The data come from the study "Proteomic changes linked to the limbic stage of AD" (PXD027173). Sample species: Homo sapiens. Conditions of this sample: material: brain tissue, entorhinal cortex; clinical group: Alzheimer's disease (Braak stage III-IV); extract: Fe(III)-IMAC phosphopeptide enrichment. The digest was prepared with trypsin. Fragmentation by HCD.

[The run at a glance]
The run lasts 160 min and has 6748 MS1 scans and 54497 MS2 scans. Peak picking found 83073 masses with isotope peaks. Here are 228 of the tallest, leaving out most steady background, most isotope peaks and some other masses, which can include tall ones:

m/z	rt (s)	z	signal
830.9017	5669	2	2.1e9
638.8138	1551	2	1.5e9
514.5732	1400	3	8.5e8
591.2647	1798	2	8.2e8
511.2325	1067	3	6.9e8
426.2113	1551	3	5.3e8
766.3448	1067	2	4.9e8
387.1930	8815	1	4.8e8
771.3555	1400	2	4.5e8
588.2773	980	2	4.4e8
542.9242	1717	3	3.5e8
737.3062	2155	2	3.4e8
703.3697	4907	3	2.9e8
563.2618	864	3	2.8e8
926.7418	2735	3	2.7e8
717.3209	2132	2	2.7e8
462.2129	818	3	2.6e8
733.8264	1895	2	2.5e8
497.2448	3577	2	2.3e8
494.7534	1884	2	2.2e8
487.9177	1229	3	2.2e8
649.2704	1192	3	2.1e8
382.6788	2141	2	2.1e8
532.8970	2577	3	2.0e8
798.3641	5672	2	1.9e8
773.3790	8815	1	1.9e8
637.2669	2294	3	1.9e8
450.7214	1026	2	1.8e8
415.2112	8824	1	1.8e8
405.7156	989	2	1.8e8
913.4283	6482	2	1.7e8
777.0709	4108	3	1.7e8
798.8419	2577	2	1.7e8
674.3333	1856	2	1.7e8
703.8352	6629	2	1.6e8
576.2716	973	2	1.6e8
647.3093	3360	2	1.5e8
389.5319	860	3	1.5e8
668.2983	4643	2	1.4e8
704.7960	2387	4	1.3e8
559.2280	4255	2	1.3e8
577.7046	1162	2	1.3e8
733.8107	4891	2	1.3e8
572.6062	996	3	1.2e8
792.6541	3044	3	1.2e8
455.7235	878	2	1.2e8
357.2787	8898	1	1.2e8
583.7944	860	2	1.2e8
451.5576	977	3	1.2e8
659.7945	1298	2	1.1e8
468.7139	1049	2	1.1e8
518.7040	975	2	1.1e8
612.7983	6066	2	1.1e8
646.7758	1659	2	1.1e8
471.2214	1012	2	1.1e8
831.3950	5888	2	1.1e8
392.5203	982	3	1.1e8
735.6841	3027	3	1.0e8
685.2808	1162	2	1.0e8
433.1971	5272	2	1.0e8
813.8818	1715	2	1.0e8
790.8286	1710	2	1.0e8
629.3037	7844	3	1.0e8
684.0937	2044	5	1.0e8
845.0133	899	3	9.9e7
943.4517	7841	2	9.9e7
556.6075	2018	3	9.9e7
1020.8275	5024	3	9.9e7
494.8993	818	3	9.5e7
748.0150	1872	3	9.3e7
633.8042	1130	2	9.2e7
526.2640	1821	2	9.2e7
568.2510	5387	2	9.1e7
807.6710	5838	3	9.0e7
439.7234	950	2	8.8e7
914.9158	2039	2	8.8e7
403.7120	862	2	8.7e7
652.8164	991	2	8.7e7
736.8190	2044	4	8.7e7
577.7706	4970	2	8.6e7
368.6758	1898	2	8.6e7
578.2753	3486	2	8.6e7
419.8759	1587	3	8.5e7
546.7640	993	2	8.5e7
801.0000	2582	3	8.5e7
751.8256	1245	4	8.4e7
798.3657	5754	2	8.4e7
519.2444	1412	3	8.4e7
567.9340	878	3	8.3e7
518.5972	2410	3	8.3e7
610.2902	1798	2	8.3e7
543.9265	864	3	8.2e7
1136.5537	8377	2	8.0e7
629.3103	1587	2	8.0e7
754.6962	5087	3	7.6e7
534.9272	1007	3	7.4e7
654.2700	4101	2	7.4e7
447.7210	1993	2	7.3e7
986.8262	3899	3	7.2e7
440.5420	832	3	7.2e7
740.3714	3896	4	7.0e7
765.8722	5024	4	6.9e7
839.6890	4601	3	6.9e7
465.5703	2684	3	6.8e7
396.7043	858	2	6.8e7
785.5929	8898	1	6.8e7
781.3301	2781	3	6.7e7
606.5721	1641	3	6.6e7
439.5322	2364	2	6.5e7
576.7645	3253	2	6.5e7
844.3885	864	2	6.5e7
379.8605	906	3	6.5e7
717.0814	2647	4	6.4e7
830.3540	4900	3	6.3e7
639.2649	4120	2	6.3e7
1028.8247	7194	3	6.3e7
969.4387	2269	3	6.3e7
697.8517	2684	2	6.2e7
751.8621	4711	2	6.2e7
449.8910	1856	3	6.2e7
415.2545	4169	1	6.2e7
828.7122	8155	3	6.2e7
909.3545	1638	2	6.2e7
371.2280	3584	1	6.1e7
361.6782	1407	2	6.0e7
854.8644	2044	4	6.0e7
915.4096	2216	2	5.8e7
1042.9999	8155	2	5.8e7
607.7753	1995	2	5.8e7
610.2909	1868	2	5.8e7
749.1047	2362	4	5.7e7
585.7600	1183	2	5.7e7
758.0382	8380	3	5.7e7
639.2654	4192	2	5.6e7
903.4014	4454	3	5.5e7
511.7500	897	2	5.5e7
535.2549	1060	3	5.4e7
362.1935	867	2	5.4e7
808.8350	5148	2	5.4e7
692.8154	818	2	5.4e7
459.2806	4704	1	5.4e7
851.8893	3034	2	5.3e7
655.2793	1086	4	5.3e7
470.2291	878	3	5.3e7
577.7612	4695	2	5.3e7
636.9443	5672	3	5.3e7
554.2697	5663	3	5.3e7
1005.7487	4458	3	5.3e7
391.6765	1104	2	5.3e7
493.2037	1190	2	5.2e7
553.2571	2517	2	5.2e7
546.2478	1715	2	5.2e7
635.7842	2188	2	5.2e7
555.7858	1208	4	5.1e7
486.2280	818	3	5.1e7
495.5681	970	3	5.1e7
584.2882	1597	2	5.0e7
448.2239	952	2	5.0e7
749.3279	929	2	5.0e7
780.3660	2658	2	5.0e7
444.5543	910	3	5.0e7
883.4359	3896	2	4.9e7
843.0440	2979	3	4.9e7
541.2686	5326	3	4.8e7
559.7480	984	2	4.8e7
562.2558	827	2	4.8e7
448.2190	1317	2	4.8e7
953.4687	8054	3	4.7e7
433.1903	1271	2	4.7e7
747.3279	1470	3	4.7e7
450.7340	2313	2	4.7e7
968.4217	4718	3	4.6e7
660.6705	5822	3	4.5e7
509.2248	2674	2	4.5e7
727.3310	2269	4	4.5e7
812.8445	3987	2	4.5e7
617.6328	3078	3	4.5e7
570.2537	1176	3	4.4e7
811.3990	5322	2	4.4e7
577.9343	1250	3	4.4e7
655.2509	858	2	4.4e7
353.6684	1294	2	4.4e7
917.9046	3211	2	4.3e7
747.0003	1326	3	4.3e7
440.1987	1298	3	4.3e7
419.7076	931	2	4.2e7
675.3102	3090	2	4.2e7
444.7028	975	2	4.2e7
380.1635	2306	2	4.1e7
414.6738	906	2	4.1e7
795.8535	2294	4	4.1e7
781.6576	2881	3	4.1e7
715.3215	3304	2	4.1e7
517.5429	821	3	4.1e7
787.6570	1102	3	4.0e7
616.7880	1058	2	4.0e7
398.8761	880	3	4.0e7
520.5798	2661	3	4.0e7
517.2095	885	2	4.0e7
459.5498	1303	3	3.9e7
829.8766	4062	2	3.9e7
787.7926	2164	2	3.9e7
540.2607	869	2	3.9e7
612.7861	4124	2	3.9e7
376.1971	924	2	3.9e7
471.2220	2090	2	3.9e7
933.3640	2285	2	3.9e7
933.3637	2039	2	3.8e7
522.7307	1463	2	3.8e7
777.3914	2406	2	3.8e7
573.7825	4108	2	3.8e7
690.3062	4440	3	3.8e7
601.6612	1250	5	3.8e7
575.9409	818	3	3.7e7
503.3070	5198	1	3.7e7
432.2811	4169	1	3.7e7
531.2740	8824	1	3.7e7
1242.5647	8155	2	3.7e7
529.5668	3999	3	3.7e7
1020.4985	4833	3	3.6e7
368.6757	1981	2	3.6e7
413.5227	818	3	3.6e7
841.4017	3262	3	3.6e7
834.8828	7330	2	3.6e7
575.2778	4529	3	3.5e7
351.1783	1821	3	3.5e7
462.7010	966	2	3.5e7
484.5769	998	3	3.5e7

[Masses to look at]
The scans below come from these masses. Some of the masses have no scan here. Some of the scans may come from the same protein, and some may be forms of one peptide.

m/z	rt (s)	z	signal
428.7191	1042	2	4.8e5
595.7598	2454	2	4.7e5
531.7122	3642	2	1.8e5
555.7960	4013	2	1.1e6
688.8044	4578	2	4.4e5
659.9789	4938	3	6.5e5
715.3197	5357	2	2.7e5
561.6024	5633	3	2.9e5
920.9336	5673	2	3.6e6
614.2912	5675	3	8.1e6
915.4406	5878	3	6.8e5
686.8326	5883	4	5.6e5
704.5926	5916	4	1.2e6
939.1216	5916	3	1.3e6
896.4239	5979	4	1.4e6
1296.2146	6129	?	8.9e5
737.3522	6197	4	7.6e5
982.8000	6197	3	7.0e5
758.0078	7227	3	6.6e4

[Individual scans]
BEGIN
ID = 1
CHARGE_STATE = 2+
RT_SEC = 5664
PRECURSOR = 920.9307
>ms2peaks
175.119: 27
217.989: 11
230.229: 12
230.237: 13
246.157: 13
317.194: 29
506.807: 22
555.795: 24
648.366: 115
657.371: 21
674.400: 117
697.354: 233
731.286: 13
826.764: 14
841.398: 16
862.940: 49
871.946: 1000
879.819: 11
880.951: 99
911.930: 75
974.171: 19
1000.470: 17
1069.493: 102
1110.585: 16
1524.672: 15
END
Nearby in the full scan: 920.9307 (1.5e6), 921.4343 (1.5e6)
Possible identities:
* SASSDPADRLS[Phospho]PFLAAR (prob. 90%)
Fragment matches: 175.119 y1 | 246.157 y2 | 317.194 y3 | 674.400 y6 | 841.398 y7 | 1110.585 y9 | 555.795 y9^2+ | 697.354 y12^2+ | 731.286 b8 | 1000.470 b10 | 1524.672 b14 | 657.371 y6-NH3 | 506.807 y9-H3PO4^2+ | 648.366 y12-H3PO4^2+ | 1069.493 b11-H3PO4 | 871.946 prec-H3PO4^2+ | 911.930 prec-H2O^2+

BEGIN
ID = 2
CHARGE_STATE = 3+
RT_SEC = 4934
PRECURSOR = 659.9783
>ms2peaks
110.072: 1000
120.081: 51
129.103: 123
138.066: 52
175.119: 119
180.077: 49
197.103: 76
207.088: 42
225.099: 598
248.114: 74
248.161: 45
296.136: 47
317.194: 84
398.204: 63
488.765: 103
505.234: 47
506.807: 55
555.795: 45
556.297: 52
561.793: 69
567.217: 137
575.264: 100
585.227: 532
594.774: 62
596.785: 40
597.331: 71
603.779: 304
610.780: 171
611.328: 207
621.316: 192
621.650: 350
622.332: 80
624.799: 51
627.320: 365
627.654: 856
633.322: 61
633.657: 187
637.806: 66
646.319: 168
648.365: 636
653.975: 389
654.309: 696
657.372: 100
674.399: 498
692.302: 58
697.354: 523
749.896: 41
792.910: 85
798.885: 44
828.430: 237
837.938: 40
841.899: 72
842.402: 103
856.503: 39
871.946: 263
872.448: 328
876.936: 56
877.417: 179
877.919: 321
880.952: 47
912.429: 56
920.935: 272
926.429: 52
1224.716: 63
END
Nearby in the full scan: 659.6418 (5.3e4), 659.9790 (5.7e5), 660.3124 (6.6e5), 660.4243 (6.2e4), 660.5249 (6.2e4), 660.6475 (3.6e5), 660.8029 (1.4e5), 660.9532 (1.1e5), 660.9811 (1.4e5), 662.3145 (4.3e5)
Against scan 1, this peptide measures about 137.07 Da heavier. Shared peaks include scan 1's y1, y3, y6, y9^2+ and y12^2+.
Possible identities:
* HSASSDPADRLS[Phospho]PFLAAR (prob. 99%)
Fragment matches: 175.119 y1 | 317.194 y3 | 674.399 y6 | 555.795 y9^2+ | 697.354 y12^2+ | 841.899 y15^2+ | 877.417 y16^2+ | 920.935 y17^2+ | 225.099 b2 | 296.136 b3 | 585.227 b6 | 657.372 y6-NH3 | 856.503 y8-H3PO4 | 506.807 y9-H3PO4^2+ | 648.365 y12-H3PO4^2+ | 792.910 y15-H3PO4^2+ | 828.430 y16-H3PO4^2+ | 871.946 y17-H3PO4^2+ | 912.429 y17-NH3^2+ | 207.088 b2-H2O | 567.217 b6-H2O | 603.779 b12-H3PO4^2+ | 197.103 a2 | 627.320 prec-H3PO4^3+ | 653.975 prec-H2O^3+ | 654.309 prec-NH3^3+ | 110.072 immonium H | 120.081 immonium F | 556.297 y9^2+ 13C | 842.402 y15^2+ 13C | 872.448 y17-H3PO4^2+ 13C | 877.919 y16^2+ 13C

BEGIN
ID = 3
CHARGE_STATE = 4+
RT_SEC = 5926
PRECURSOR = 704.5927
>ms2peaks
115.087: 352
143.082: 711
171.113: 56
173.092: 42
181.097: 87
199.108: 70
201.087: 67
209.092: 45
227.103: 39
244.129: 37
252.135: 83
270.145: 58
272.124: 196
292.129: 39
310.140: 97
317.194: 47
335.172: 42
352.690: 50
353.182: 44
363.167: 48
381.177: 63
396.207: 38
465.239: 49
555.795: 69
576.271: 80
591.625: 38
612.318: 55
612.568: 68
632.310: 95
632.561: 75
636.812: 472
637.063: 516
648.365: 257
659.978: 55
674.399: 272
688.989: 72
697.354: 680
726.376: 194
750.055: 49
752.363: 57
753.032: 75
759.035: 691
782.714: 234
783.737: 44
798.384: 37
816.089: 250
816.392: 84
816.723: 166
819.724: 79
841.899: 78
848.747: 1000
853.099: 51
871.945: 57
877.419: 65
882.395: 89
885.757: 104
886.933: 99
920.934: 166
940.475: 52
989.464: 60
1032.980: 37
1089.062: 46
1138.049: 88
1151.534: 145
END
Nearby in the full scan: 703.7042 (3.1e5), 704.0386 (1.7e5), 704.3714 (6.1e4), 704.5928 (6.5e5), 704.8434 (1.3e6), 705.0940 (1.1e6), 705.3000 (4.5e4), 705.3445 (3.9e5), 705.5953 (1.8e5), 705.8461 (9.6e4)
Relative to scan 2, this peptide measures about 837.43 Da heavier. Recurring here: that scan's y3, y6, y9^2+, y12^2+, y15^2+, y16^2+ and y17^2+.
Possible identities:
* AAEPTAPLSHSASSDPADRLS[Phospho]PFLAAR (prob. 99%)
Fragment matches: 317.194 y3 | 674.399 y6 | 555.795 y9^2+ | 697.354 y12^2+ | 465.239 y12^3+ | 798.384 y14^2+ | 841.899 y15^2+ | 877.419 y16^2+ | 920.934 y17^2+ | 989.464 y18^2+ | 659.978 y18^3+ | 1032.980 y19^2+ | 688.989 y19^3+ | 1138.049 y21^2+ | 759.035 y21^3+ | 782.714 y22^3+ | 816.392 y23^3+ | 848.747 y24^3+ | 636.812 y24^4+ | 143.082 b2 | 272.124 b3 | 648.365 y12-H3PO4^2+ | 871.945 y17-H3PO4^2+ | 940.475 y18-H3PO4^2+ | 1089.062 y21-H3PO4^2+ | 115.087 a2 | 244.129 a3 | 171.113 int PT-CO | 173.092 int TA | 181.097 int PT-H2O | 199.108 int PT | 201.087 int AE | 209.092 int EP-H2O | 227.103 int EP | 252.135 int PTA-H2O | 270.145 int PTA | 637.063 y24^4+ 13C | 816.723 y23^3+ 13C

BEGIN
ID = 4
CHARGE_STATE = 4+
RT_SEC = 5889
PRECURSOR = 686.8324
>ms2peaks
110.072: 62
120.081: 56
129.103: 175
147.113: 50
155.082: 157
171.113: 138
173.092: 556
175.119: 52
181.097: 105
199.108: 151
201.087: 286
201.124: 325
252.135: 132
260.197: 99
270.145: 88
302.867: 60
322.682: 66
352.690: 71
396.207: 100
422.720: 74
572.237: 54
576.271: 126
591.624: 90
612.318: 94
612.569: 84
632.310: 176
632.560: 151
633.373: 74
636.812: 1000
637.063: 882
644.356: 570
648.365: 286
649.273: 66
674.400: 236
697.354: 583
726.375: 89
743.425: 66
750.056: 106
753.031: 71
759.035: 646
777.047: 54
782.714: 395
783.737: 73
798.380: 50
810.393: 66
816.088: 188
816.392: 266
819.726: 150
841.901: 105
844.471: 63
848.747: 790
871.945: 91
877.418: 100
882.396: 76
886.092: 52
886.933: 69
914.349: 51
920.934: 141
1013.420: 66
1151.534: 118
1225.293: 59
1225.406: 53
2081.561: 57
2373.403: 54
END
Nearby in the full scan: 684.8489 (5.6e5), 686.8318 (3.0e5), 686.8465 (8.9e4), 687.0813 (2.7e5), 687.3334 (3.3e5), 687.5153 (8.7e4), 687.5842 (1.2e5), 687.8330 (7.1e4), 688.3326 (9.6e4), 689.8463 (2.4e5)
Against scan 3, this peptide measures about 71.04 Da lighter. Recurring here: that scan's y15^2+, y16^2+, y17^2+, y21^3+, y22^3+, y23^3+, y24^3+ and y24^4+. Moved by the same mass: that scan's b3 to 201.087 (b2 here).
Possible identities:
* AEPTAPLSHSASSDPADRLS[Phospho]PFLAAR (prob. 90%)
Fragment matches: 175.119 y1 | 674.400 y6 | 697.354 y12^2+ | 798.380 y14^2+ | 841.901 y15^2+ | 877.418 y16^2+ | 920.934 y17^2+ | 759.035 y21^3+ | 782.714 y22^3+ | 816.392 y23^3+ | 848.747 y24^3+ | 636.812 y24^4+ | 201.087 b2 | 743.425 y7-H3PO4 | 648.365 y12-H3PO4^2+ | 871.945 y17-H3PO4^2+ | 173.092 a2 | 270.145 a3 | 171.113 int PT-CO | 181.097 int PT-H2O | 199.108 int PT | 201.124 int LS | 110.072 immonium H | 120.081 immonium F | 637.063 y24^4+ 13C

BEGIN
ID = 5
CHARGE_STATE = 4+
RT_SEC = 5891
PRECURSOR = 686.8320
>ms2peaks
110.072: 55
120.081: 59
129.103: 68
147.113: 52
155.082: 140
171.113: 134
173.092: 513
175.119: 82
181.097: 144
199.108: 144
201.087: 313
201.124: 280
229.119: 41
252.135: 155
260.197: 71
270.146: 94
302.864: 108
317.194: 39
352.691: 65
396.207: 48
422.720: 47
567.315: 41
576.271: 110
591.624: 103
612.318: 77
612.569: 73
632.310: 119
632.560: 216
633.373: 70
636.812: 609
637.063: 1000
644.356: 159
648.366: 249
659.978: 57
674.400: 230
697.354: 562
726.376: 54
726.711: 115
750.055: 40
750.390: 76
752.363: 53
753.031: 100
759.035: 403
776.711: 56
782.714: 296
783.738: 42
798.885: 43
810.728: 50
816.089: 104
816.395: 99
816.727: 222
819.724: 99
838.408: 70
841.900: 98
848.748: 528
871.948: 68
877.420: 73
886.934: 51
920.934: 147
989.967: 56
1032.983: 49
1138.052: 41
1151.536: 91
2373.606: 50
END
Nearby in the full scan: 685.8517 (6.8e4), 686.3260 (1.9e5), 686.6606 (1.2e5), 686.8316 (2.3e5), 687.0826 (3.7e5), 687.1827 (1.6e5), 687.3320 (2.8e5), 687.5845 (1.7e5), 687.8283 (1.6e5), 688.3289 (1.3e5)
Same precursor as scan 4 and at about the same time. Shared peaks include that scan's y15^2+, y16^2+, y17^2+, y21^3+, y22^3+, y23^3+, y24^3+ and y24^4+.
Possible identities:
* AEPTAPLSHSASSDPADRLS[Phospho]PFLAAR (prob. 99%)
Fragment matches: 175.119 y1 | 317.194 y3 | 674.400 y6 | 697.354 y12^2+ | 841.900 y15^2+ | 877.420 y16^2+ | 920.934 y17^2+ | 659.978 y18^3+ | 1032.983 y19^2+ | 1138.052 y21^2+ | 759.035 y21^3+ | 782.714 y22^3+ | 816.395 y23^3+ | 848.748 y24^3+ | 636.812 y24^4+ | 201.087 b2 | 648.366 y12-H3PO4^2+ | 871.948 y17-H3PO4^2+ | 173.092 a2 | 270.146 a3 | 171.113 int PT-CO | 181.097 int PT-H2O | 199.108 int PT | 201.124 int LS | 567.315 int PTAPLS | 110.072 immonium H | 120.081 immonium F | 637.063 y24^4+ 13C | 816.727 y23^3+ 13C

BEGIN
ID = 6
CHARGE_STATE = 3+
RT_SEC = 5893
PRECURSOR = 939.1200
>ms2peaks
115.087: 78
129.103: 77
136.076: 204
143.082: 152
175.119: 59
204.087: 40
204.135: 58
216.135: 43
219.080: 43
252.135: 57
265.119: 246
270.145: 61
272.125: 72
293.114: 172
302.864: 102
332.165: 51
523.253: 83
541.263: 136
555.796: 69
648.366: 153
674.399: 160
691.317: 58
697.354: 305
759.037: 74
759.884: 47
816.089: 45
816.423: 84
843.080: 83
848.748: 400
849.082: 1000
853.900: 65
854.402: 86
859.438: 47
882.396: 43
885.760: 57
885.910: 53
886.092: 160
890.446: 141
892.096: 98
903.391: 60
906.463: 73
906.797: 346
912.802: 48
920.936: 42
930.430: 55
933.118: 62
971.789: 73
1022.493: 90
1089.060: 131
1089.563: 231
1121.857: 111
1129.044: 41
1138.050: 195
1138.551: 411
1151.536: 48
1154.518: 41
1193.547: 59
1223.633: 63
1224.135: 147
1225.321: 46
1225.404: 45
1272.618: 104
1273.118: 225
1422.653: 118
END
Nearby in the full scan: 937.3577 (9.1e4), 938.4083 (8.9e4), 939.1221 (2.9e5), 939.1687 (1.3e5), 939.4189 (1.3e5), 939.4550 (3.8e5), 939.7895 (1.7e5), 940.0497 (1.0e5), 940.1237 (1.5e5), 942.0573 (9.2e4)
The same neutral mass as scan 3, in a different charge state. Shared peaks include that scan's b2, b3, y6, y9^2+, y12^2+, y17^2+, y21^2+ and y24^3+.
Possible identities:
* AAEPTAPLSHSASSDPADRLS[Phospho]PFLAAR (prob. 90%)
Fragment matches: 175.119 y1 | 674.399 y6 | 555.796 y9^2+ | 697.354 y12^2+ | 920.936 y17^2+ | 1138.050 y21^2+ | 1272.618 y24^2+ | 848.748 y24^3+ | 143.082 b2 | 272.125 b3 | 541.263 b6 | 1422.653 b15 | 1193.547 b23^2+ | 648.366 y12-H3PO4^2+ | 1089.060 y21-H3PO4^2+ | 1129.044 y21-H2O^2+ | 1223.633 y24-H3PO4^2+ | 523.253 b6-H2O | 1022.493 b21-H3PO4^2+ | 115.087 a2 | 906.463 prec-H3PO4^3+ | 933.118 prec-H2O^3+ | 252.135 int PTA-H2O | 270.145 int PTA | 849.082 y24^3+ 13C | 1089.563 y21-H3PO4^2+ 13C | 1138.551 y21^2+ 13C | 1224.135 y24-H3PO4^2+ 13C | 1273.118 y24^2+ 13C

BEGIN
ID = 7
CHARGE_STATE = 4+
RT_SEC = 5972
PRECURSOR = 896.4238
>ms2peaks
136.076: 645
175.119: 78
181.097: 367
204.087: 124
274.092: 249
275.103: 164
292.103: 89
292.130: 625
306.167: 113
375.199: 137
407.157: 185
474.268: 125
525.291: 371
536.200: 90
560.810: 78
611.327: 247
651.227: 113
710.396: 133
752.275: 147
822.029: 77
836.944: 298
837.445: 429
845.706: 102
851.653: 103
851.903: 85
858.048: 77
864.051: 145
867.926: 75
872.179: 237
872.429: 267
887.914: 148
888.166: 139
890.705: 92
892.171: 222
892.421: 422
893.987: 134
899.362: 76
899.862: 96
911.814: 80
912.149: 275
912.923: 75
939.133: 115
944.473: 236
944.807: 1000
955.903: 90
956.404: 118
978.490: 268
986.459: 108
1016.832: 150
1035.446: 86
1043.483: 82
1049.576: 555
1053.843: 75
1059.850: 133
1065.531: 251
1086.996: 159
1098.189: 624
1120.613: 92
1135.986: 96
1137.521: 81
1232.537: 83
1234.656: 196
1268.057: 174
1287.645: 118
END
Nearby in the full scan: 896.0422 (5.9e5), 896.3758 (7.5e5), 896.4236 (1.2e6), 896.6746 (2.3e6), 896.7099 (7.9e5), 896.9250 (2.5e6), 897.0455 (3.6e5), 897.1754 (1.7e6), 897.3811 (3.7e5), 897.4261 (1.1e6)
Possible identities: no confident match

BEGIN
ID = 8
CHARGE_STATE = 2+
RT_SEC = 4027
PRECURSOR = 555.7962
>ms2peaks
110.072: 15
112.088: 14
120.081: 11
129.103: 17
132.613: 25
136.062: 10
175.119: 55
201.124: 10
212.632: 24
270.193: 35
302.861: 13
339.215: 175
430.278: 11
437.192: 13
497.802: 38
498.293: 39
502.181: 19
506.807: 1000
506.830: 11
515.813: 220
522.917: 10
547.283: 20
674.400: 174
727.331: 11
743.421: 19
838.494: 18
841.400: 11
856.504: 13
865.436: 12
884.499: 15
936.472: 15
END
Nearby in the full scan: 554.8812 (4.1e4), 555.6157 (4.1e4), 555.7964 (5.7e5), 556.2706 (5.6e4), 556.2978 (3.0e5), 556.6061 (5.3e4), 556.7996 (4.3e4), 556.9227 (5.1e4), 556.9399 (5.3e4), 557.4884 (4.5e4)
Compared with scan 1, this peptide measures about 730.27 Da lighter. Recurring here: that scan's y1, y6 and y7.
Possible identities:
* RLS[Phospho]PFLAAR (prob. 99%)
Fragment matches: 175.119 y1 | 430.278 y4 | 674.400 y6 | 841.400 y7 | 270.193 b2 | 437.192 b3 | 865.436 b7 | 936.472 b8 | 743.421 y7-H3PO4 | 856.504 y8-H3PO4 | 339.215 b3-H3PO4 | 838.494 b8-H3PO4 | 506.807 prec-H3PO4^2+ | 547.283 prec-NH3^2+ | 112.088 immonium R-NH3 | 120.081 immonium F

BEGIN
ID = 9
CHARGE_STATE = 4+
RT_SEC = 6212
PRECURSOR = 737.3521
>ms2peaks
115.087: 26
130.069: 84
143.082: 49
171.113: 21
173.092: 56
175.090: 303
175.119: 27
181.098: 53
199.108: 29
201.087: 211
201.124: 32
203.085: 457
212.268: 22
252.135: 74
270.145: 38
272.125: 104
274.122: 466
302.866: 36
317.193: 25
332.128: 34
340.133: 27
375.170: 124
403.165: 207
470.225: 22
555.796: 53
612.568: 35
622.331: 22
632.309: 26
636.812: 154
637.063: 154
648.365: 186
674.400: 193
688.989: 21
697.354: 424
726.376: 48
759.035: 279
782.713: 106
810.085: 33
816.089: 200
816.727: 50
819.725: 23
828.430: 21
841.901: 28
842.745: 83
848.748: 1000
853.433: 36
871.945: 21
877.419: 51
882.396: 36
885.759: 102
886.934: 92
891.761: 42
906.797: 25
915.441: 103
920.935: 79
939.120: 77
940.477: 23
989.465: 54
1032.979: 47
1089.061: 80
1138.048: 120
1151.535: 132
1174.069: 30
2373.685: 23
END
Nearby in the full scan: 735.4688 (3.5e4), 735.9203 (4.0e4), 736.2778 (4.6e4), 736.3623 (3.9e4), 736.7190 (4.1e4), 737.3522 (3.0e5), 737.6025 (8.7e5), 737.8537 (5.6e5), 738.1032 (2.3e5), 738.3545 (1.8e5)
Against scan 3, this peptide measures about 131.04 Da heavier. Recurring here: scan 3's y17^2+, y18^2+, y19^2+, y19^3+, y21^2+, y21^3+, y22^3+ and y24^3+. Shifted by that mass: scan 3's b2 to 274.122 (b3 here), b3 to 403.165 (b4 here).
Possible identities:
* MAAEPTAPLSHSASSDPADRLS[Phospho]PFLAAR (prob. 99%)
Fragment matches: 175.119 y1 | 317.193 y3 | 674.400 y6 | 555.796 y9^2+ | 697.354 y12^2+ | 841.901 y15^2+ | 877.419 y16^2+ | 920.935 y17^2+ | 989.465 y18^2+ | 1032.979 y19^2+ | 688.989 y19^3+ | 1138.048 y21^2+ | 759.035 y21^3+ | 782.713 y22^3+ | 848.748 y24^3+ | 891.761 y25^3+ | 915.441 y26^3+ | 939.120 y27^3+ | 203.085 b2 | 274.122 b3 | 403.165 b4 | 648.365 y12-H3PO4^2+ | 828.430 y16-H3PO4^2+ | 871.945 y17-H3PO4^2+ | 940.477 y18-H3PO4^2+ | 1089.061 y21-H3PO4^2+ | 175.090 a2 | 375.170 a4 | 115.087 int AA-CO | 143.082 int AA | 171.113 int PT-CO | 173.092 int TA | 181.098 int PT-H2O | 199.108 int PT | 201.087 int AE | 201.124 int LS | 252.135 int PTA-H2O | 270.145 int PTA | 272.125 int AAE

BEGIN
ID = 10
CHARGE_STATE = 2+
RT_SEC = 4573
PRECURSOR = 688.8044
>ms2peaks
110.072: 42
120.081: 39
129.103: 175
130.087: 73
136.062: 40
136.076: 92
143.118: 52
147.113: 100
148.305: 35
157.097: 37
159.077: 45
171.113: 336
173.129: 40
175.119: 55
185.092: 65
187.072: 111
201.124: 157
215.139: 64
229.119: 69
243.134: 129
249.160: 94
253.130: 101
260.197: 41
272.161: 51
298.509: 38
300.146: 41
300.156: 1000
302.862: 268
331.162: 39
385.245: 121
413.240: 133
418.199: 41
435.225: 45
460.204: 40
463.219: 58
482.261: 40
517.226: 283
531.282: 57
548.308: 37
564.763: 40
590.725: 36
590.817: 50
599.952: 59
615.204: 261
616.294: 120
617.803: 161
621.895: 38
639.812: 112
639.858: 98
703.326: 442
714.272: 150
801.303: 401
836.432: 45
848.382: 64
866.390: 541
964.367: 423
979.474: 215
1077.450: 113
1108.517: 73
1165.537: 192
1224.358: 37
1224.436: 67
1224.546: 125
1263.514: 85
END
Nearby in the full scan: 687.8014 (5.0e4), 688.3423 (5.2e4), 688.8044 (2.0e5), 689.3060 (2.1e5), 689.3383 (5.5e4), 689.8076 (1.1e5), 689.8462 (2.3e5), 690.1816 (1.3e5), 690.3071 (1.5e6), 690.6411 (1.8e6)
Possible identities:
* LGELYSVGES[Phospho]DK (prob. 99%)
Fragment matches: 147.113 y1 | 615.204 y5 | 714.272 y6 | 801.303 y7 | 964.367 y8 | 1077.450 y9 | 1263.514 y11 | 171.113 b2 | 300.156 b3 | 413.240 b4 | 129.103 y1-H2O | 130.087 y1-NH3 | 331.162 y3-H3PO4 | 460.204 y4-H3PO4 | 517.226 y5-H3PO4 | 616.294 y6-H3PO4 | 703.326 y7-H3PO4 | 866.390 y8-H3PO4 | 979.474 y9-H3PO4 | 1108.517 y10-H3PO4 | 1165.537 y11-H3PO4 | 143.118 a2 | 272.161 a3 | 385.245 a4 | 639.812 prec-H3PO4^2+ | 157.097 int VG | 159.077 int GE-CO | 187.072 int GE | 215.139 int EL-CO | 243.134 int EL | 463.219 int GELY | 136.076 immonium Y

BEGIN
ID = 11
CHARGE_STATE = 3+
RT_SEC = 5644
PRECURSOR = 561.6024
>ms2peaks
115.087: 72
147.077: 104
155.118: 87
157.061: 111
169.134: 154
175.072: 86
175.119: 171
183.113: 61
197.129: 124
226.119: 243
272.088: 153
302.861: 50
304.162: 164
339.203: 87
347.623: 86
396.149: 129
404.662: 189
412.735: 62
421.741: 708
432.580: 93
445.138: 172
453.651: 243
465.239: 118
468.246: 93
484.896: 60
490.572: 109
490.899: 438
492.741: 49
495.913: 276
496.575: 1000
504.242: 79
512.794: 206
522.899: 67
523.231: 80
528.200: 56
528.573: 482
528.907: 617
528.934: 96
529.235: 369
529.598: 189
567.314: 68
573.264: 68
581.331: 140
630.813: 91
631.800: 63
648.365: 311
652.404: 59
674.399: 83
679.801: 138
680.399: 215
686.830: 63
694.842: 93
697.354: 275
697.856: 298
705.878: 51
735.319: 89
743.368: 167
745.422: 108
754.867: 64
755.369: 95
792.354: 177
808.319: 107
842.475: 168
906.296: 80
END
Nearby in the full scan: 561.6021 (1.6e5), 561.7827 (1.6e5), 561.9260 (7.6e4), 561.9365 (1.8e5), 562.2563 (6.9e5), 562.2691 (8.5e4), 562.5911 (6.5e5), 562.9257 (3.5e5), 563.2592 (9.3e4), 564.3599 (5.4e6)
Against scan 1, the neutral mass is about 158.06 Da lighter. Recurring here: scan 1's y1, y6 and y12^2+.
Possible identities:
* SSDPADRLS[Phospho]PFLAAR (prob. 80%)
* anything else (prob. 20%)
Fragment matches: 175.119 y1 | 674.399 y6 | 697.354 y12^2+ | 465.239 y12^3+ | 754.867 y13^2+ | 175.072 b2 | 648.365 y12-H3PO4^2+ | 705.878 y13-H3PO4^2+ | 157.061 b2-H2O | 272.088 b3-H2O | 147.077 a2 | 697.856 y12^2+ 13C | 755.369 y13^2+ 13C

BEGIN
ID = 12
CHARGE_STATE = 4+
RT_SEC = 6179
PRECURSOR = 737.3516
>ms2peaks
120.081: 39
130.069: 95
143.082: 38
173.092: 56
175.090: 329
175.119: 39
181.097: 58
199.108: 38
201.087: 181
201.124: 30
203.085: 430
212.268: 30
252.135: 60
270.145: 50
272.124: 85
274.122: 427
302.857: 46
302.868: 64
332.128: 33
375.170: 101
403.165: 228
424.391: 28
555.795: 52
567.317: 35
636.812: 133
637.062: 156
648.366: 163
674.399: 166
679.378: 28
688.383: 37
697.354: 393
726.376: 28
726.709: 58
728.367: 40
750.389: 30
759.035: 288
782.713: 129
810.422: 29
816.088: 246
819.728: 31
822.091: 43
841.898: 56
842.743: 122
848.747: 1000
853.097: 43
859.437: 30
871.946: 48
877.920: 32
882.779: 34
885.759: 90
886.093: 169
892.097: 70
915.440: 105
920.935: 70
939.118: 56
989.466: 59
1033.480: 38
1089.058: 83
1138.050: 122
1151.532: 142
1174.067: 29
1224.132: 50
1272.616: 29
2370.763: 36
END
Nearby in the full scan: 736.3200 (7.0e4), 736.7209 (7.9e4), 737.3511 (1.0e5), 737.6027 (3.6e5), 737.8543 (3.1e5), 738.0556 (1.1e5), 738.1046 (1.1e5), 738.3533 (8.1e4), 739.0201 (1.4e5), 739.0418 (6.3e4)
The same precursor as scan 9. The peaks in common include that scan's y17^2+, y18^2+, y21^2+, y21^3+, y22^3+, y24^3+, y26^3+ and y27^3+.
Possible identities:
* MAAEPTAPLSHSASSDPADRLS[Phospho]PFLAAR (prob. 90%)
Fragment matches: 175.119 y1 | 674.399 y6 | 555.795 y9^2+ | 697.354 y12^2+ | 841.898 y15^2+ | 920.935 y17^2+ | 989.466 y18^2+ | 1138.050 y21^2+ | 759.035 y21^3+ | 782.713 y22^3+ | 1272.616 y24^2+ | 848.747 y24^3+ | 915.440 y26^3+ | 939.118 y27^3+ | 203.085 b2 | 274.122 b3 | 403.165 b4 | 648.366 y12-H3PO4^2+ | 871.946 y17-H3PO4^2+ | 1089.058 y21-H3PO4^2+ | 175.090 a2 | 375.170 a4 | 143.082 int AA | 173.092 int TA | 181.097 int PT-H2O | 199.108 int PT | 201.087 int AE | 201.124 int LS | 252.135 int PTA-H2O | 270.145 int PTA | 272.124 int AAE | 567.317 int PTAPLS | 120.081 immonium F

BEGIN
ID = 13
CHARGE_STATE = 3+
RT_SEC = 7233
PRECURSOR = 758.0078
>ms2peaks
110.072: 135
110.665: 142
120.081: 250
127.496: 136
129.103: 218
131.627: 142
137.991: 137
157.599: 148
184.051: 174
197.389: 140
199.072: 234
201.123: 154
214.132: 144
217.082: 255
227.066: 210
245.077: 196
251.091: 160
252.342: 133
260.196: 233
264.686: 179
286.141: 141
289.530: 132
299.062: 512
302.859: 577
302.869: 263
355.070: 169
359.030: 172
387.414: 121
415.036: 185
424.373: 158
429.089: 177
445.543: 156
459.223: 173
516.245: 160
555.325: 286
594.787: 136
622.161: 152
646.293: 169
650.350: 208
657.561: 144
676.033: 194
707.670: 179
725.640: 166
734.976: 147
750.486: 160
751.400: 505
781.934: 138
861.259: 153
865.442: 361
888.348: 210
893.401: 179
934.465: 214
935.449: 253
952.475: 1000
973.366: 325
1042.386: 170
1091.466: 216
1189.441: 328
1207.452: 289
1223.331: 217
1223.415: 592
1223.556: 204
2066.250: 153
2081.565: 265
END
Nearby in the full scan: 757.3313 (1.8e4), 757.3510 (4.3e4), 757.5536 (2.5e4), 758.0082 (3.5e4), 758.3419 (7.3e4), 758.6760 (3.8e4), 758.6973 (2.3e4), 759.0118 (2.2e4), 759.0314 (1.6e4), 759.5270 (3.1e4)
Possible identities:
* EDIS[Phospho]DHTLSELSNTQDFLK (prob. 70%)
* EDISDHT[Phospho]LSELSNTQDFLK (prob. 15%)
* anything else (prob. 15%)
Fragment matches for the leading candidate: 260.196 y2 | 650.350 y5 | 751.400 y6 | 865.442 y7 | 952.475 y8 | 245.077 b2 | 1207.452 b10 | 129.103 y1-H2O | 934.465 y8-H2O | 935.449 y8-NH3 | 227.066 b2-H2O | 893.401 b8-H3PO4 | 973.366 b8-H2O | 1189.441 b10-H2O | 217.082 a2 | 110.072 immonium H | 120.081 immonium F

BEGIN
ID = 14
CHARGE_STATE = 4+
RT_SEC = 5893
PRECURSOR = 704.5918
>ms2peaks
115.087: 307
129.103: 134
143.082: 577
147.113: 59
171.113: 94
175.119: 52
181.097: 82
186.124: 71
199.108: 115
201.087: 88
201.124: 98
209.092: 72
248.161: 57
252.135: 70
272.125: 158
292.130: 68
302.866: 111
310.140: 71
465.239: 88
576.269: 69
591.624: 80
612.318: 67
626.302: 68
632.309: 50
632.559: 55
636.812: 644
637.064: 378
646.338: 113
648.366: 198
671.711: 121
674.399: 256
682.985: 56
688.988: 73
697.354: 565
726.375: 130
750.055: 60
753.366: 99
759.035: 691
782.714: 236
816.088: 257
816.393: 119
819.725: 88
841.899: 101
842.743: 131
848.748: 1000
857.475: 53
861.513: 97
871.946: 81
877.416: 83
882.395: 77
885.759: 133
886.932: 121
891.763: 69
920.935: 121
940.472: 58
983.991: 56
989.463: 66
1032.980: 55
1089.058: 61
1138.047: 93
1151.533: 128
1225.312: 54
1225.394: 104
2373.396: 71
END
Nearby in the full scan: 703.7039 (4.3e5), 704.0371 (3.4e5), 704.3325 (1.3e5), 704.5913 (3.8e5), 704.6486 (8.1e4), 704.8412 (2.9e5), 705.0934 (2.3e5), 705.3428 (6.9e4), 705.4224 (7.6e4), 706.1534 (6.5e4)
Same neutral mass as scan 6, at another charge and at about the same time. Recurring here: scan 6's b2, b3, y1, y6, y12^2+, y17^2+, y21^2+ and y24^3+.
Possible identities:
* AAEPTAPLSHSASSDPADRLS[Phospho]PFLAAR (prob. 99%)
Fragment matches: 175.119 y1 | 674.399 y6 | 697.354 y12^2+ | 465.239 y12^3+ | 841.899 y15^2+ | 877.416 y16^2+ | 920.935 y17^2+ | 989.463 y18^2+ | 1032.980 y19^2+ | 688.988 y19^3+ | 1138.047 y21^2+ | 759.035 y21^3+ | 782.714 y22^3+ | 816.393 y23^3+ | 848.748 y24^3+ | 636.812 y24^4+ | 891.763 y25^3+ | 143.082 b2 | 272.125 b3 | 648.366 y12-H3PO4^2+ | 871.946 y17-H3PO4^2+ | 940.472 y18-H3PO4^2+ | 983.991 y19-H3PO4^2+ | 1089.058 y21-H3PO4^2+ | 115.087 a2 | 171.113 int PT-CO | 181.097 int PT-H2O | 199.108 int PT | 201.087 int AE | 201.124 int LS | 637.064 y24^4+ 13C

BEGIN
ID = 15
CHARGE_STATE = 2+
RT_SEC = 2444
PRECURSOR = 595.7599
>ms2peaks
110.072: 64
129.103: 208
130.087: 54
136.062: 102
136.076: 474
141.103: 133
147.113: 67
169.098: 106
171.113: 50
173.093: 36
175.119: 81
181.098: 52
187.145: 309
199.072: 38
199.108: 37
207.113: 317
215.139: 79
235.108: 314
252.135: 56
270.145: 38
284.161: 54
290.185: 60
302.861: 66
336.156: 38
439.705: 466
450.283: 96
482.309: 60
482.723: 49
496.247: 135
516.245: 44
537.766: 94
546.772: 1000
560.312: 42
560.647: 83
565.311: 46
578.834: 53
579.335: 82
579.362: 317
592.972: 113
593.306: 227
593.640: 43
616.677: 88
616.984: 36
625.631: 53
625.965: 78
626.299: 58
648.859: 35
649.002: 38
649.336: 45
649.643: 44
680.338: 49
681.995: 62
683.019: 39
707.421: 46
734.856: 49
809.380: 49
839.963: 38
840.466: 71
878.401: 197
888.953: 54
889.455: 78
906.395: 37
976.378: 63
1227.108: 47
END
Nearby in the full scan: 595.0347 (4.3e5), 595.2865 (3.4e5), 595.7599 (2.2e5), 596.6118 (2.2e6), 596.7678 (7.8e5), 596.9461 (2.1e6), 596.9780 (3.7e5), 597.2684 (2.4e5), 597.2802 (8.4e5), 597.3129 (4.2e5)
Possible identities:
* TLS[Phospho]EDDFRK (prob. 99%)
Fragment matches: 147.113 y1 | 450.283 y3 | 565.311 y4 | 680.338 y5 | 809.380 y6 | 976.378 y7 | 215.139 b2 | 129.103 y1-H2O | 130.087 y1-NH3 | 878.401 y7-H3PO4 | 439.705 y7-H3PO4^2+ | 496.247 y8-H3PO4^2+ | 284.161 b3-H3PO4 | 187.145 a2 | 546.772 prec-H3PO4^2+

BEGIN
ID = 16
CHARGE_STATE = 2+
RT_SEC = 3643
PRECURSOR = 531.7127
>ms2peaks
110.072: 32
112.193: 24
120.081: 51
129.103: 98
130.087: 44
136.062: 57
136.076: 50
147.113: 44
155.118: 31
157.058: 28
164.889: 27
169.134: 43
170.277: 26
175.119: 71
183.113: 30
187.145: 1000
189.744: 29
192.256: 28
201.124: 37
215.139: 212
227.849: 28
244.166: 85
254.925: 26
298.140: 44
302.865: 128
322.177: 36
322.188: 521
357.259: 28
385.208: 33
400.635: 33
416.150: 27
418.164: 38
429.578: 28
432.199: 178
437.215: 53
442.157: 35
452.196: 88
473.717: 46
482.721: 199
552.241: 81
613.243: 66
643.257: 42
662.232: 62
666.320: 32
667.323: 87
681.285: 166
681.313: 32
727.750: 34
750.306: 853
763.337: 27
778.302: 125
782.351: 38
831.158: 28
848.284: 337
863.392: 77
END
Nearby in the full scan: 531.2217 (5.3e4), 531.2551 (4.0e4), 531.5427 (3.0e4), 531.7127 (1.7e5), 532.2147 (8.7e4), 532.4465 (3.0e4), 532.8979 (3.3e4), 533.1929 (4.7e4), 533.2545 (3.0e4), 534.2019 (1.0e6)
Relative to scan 15, this peptide measures about 128.09 Da lighter. Recurring here: scan 15's b2. Moved by the same mass: scan 15's y3 to 322.188 (y2 here), y4 to 437.215 (y3 here), y5 to 552.241 (y4 here), y6 to 681.285 (y5 here), y7 to 848.284 (y6 here).
Possible identities:
* TLS[Phospho]EDDFR (prob. 99%)
Fragment matches: 175.119 y1 | 322.188 y2 | 437.215 y3 | 552.241 y4 | 681.285 y5 | 848.284 y6 | 215.139 b2 | 750.306 y6-H3PO4 | 863.392 y7-H3PO4 | 432.199 y7-H3PO4^2+ | 643.257 b6-H3PO4 | 187.145 a2 | 482.721 prec-H3PO4^2+ | 120.081 immonium F

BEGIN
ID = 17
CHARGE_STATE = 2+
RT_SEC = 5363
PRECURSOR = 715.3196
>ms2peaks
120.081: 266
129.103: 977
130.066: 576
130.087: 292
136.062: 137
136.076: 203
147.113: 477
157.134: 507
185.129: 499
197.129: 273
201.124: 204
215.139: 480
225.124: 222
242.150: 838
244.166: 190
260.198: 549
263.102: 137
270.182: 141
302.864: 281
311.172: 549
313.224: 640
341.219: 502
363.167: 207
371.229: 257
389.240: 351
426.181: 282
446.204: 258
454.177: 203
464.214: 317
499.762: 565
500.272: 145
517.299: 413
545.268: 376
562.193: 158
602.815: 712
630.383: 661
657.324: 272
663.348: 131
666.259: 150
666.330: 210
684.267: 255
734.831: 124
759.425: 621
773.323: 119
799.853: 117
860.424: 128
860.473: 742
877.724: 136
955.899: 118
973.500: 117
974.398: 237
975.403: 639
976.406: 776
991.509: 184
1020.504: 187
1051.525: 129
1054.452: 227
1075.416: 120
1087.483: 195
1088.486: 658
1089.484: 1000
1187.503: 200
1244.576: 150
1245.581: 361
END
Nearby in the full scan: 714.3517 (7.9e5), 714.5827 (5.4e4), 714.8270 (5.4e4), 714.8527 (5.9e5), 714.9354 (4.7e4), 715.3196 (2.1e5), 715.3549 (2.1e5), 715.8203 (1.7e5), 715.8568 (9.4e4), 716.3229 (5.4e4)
Possible identities:
* ELS[Phospho]C[Carbamidomethyl]TELQELK (prob. 99%)
Fragment matches: 147.113 y1 | 260.198 y2 | 389.240 y3 | 517.299 y4 | 630.383 y5 | 759.425 y6 | 860.473 y7 | 1020.504 y8 | 1187.503 y9 | 129.103 y1-H2O | 130.087 y1-NH3 | 371.229 y3-H2O | 500.272 y4-NH3 | 545.268 y9-H3PO4^2+ | 225.124 b2-H2O | 215.139 a2 | 666.330 prec-H3PO4^2+

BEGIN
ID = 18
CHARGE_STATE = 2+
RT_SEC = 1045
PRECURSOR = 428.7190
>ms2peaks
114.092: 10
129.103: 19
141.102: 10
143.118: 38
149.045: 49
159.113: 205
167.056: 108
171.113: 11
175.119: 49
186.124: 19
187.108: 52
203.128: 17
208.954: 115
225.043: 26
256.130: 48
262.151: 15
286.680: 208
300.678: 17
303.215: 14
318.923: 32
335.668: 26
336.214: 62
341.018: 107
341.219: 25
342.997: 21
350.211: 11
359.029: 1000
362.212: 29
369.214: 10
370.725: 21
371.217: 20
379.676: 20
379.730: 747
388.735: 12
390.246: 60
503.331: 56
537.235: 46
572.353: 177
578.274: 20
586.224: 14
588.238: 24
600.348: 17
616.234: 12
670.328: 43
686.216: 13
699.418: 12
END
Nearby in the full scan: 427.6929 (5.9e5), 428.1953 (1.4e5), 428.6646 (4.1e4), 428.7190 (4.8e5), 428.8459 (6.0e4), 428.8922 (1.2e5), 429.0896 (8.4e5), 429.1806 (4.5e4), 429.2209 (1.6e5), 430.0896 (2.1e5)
Possible identities:
* SVS[Phospho]LSKR (prob. 90%)
* SVS[Phospho]ISKR (prob. 5%)
Fragment matches for the leading candidate: 175.119 y1 | 303.215 y2 | 390.246 y3 | 503.331 y4 | 670.328 y5 | 335.668 y5^2+ | 187.108 b2 | 572.353 y5-H3PO4 | 286.680 y5-H3PO4^2+ | 336.214 y6-H3PO4^2+ | 256.130 b3-H3PO4 | 369.214 b4-H3PO4 | 159.113 a2 | 379.730 prec-H3PO4^2+

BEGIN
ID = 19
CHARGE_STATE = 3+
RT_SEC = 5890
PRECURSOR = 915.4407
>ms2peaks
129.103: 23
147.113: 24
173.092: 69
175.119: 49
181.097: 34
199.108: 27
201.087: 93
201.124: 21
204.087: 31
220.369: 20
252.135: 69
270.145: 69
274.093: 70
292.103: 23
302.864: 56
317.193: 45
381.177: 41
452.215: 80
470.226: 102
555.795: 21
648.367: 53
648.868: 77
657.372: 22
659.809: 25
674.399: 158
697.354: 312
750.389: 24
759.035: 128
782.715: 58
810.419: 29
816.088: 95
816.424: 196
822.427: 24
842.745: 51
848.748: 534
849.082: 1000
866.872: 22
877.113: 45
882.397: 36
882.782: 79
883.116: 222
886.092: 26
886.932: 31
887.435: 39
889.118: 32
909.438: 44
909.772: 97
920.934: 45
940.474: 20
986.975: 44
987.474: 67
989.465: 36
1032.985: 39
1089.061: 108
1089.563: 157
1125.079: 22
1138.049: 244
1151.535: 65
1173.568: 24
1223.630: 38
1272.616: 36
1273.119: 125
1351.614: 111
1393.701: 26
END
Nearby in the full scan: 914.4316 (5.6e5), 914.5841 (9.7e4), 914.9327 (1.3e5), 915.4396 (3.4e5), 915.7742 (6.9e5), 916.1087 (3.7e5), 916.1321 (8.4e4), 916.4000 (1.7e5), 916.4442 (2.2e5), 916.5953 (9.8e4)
Same neutral mass as scan 4, in a different charge state and at about the same time. Recurring here: that scan's b2, y1, y6, y12^2+, y17^2+ and y24^3+.
Possible identities:
* AEPTAPLSHSASSDPADRLS[Phospho]PFLAAR (prob. 90%)
Fragment matches: 175.119 y1 | 317.193 y3 | 674.399 y6 | 555.795 y9^2+ | 1393.701 y12 | 697.354 y12^2+ | 920.934 y17^2+ | 989.465 y18^2+ | 1032.985 y19^2+ | 1138.049 y21^2+ | 1173.568 y22^2+ | 1272.616 y24^2+ | 848.748 y24^3+ | 201.087 b2 | 470.226 b5 | 1351.614 b14 | 657.372 y6-NH3 | 648.367 y12-H3PO4^2+ | 940.474 y18-H3PO4^2+ | 1089.061 y21-H3PO4^2+ | 1223.630 y24-H3PO4^2+ | 381.177 b4-H2O | 452.215 b5-H2O | 986.975 b20-H3PO4^2+ | 173.092 a2 | 270.145 a3 | 882.782 prec-H3PO4^3+ | 909.438 prec-H2O^3+ | 909.772 prec-NH3^3+ | 648.868 y12-H3PO4^2+ 13C | 849.082 y24^3+ 13C | 883.116 prec-H3PO4^3+ 13C | 987.474 b20-H3PO4^2+ 13C | 1089.563 y21-H3PO4^2+ 13C

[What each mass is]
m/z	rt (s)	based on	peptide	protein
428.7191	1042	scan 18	SVS[Phospho]LSKR	TBC1D24 (or a close relative)
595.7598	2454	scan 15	TLS[Phospho]EDDFRK	SCN7A
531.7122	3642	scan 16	TLS[Phospho]EDDFR	SCN7A
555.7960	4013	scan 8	RLS[Phospho]PFLAAR	TBC1D24
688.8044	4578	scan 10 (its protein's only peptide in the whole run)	LGELYSVGES[Phospho]DK	CDH8 (rests on one peptide)
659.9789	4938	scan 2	HSASSDPADRLS[Phospho]PFLAAR	TBC1D24
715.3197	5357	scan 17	ELS[Phospho]C[Carbamidomethyl]TELQELK	TBC1D24
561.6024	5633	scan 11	SSDPADRLS[Phospho]PFLAAR (uncertain)	TBC1D24, if the peptide is right
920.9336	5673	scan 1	SASSDPADRLS[Phospho]PFLAAR	TBC1D24
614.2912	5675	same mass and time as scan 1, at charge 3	SASSDPADRLS[Phospho]PFLAAR	TBC1D24
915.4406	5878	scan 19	AEPTAPLSHSASSDPADRLS[Phospho]PFLAAR	TBC1D24
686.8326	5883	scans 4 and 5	AEPTAPLSHSASSDPADRLS[Phospho]PFLAAR	TBC1D24
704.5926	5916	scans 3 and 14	AAEPTAPLSHSASSDPADRLS[Phospho]PFLAAR	TBC1D24
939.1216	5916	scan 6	AAEPTAPLSHSASSDPADRLS[Phospho]PFLAAR	TBC1D24
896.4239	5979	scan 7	unassigned	-
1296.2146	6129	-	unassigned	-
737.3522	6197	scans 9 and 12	MAAEPTAPLSHSASSDPADRLS[Phospho]PFLAAR	TBC1D24
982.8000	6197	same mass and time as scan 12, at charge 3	MAAEPTAPLSHSASSDPADRLS[Phospho]PFLAAR	TBC1D24
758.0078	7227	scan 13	EDIS[Phospho]DHTLSELSNTQDFLK (site uncertain)	SCN7A

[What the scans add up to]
- Scans 1, 2, 3, 4, 5, 6, 8, 9, 12, 14, 17, 18 and 19: 8 peptides of TBC1 domain family member 24 (TBC1D24, Q9ULP9). These scans cover residues 26-36, 322-328 and 459-486 of its 559 residues. 1 of the peptides could also come from a close relative. Scan 11 may belong here too.
- Scans 13, 15 and 16: 3 peptides of Sodium channel protein type 7 subunit alpha (SCN7A, Q01118). These scans cover residues 788-806 and 1509-1517 of its 1682 residues.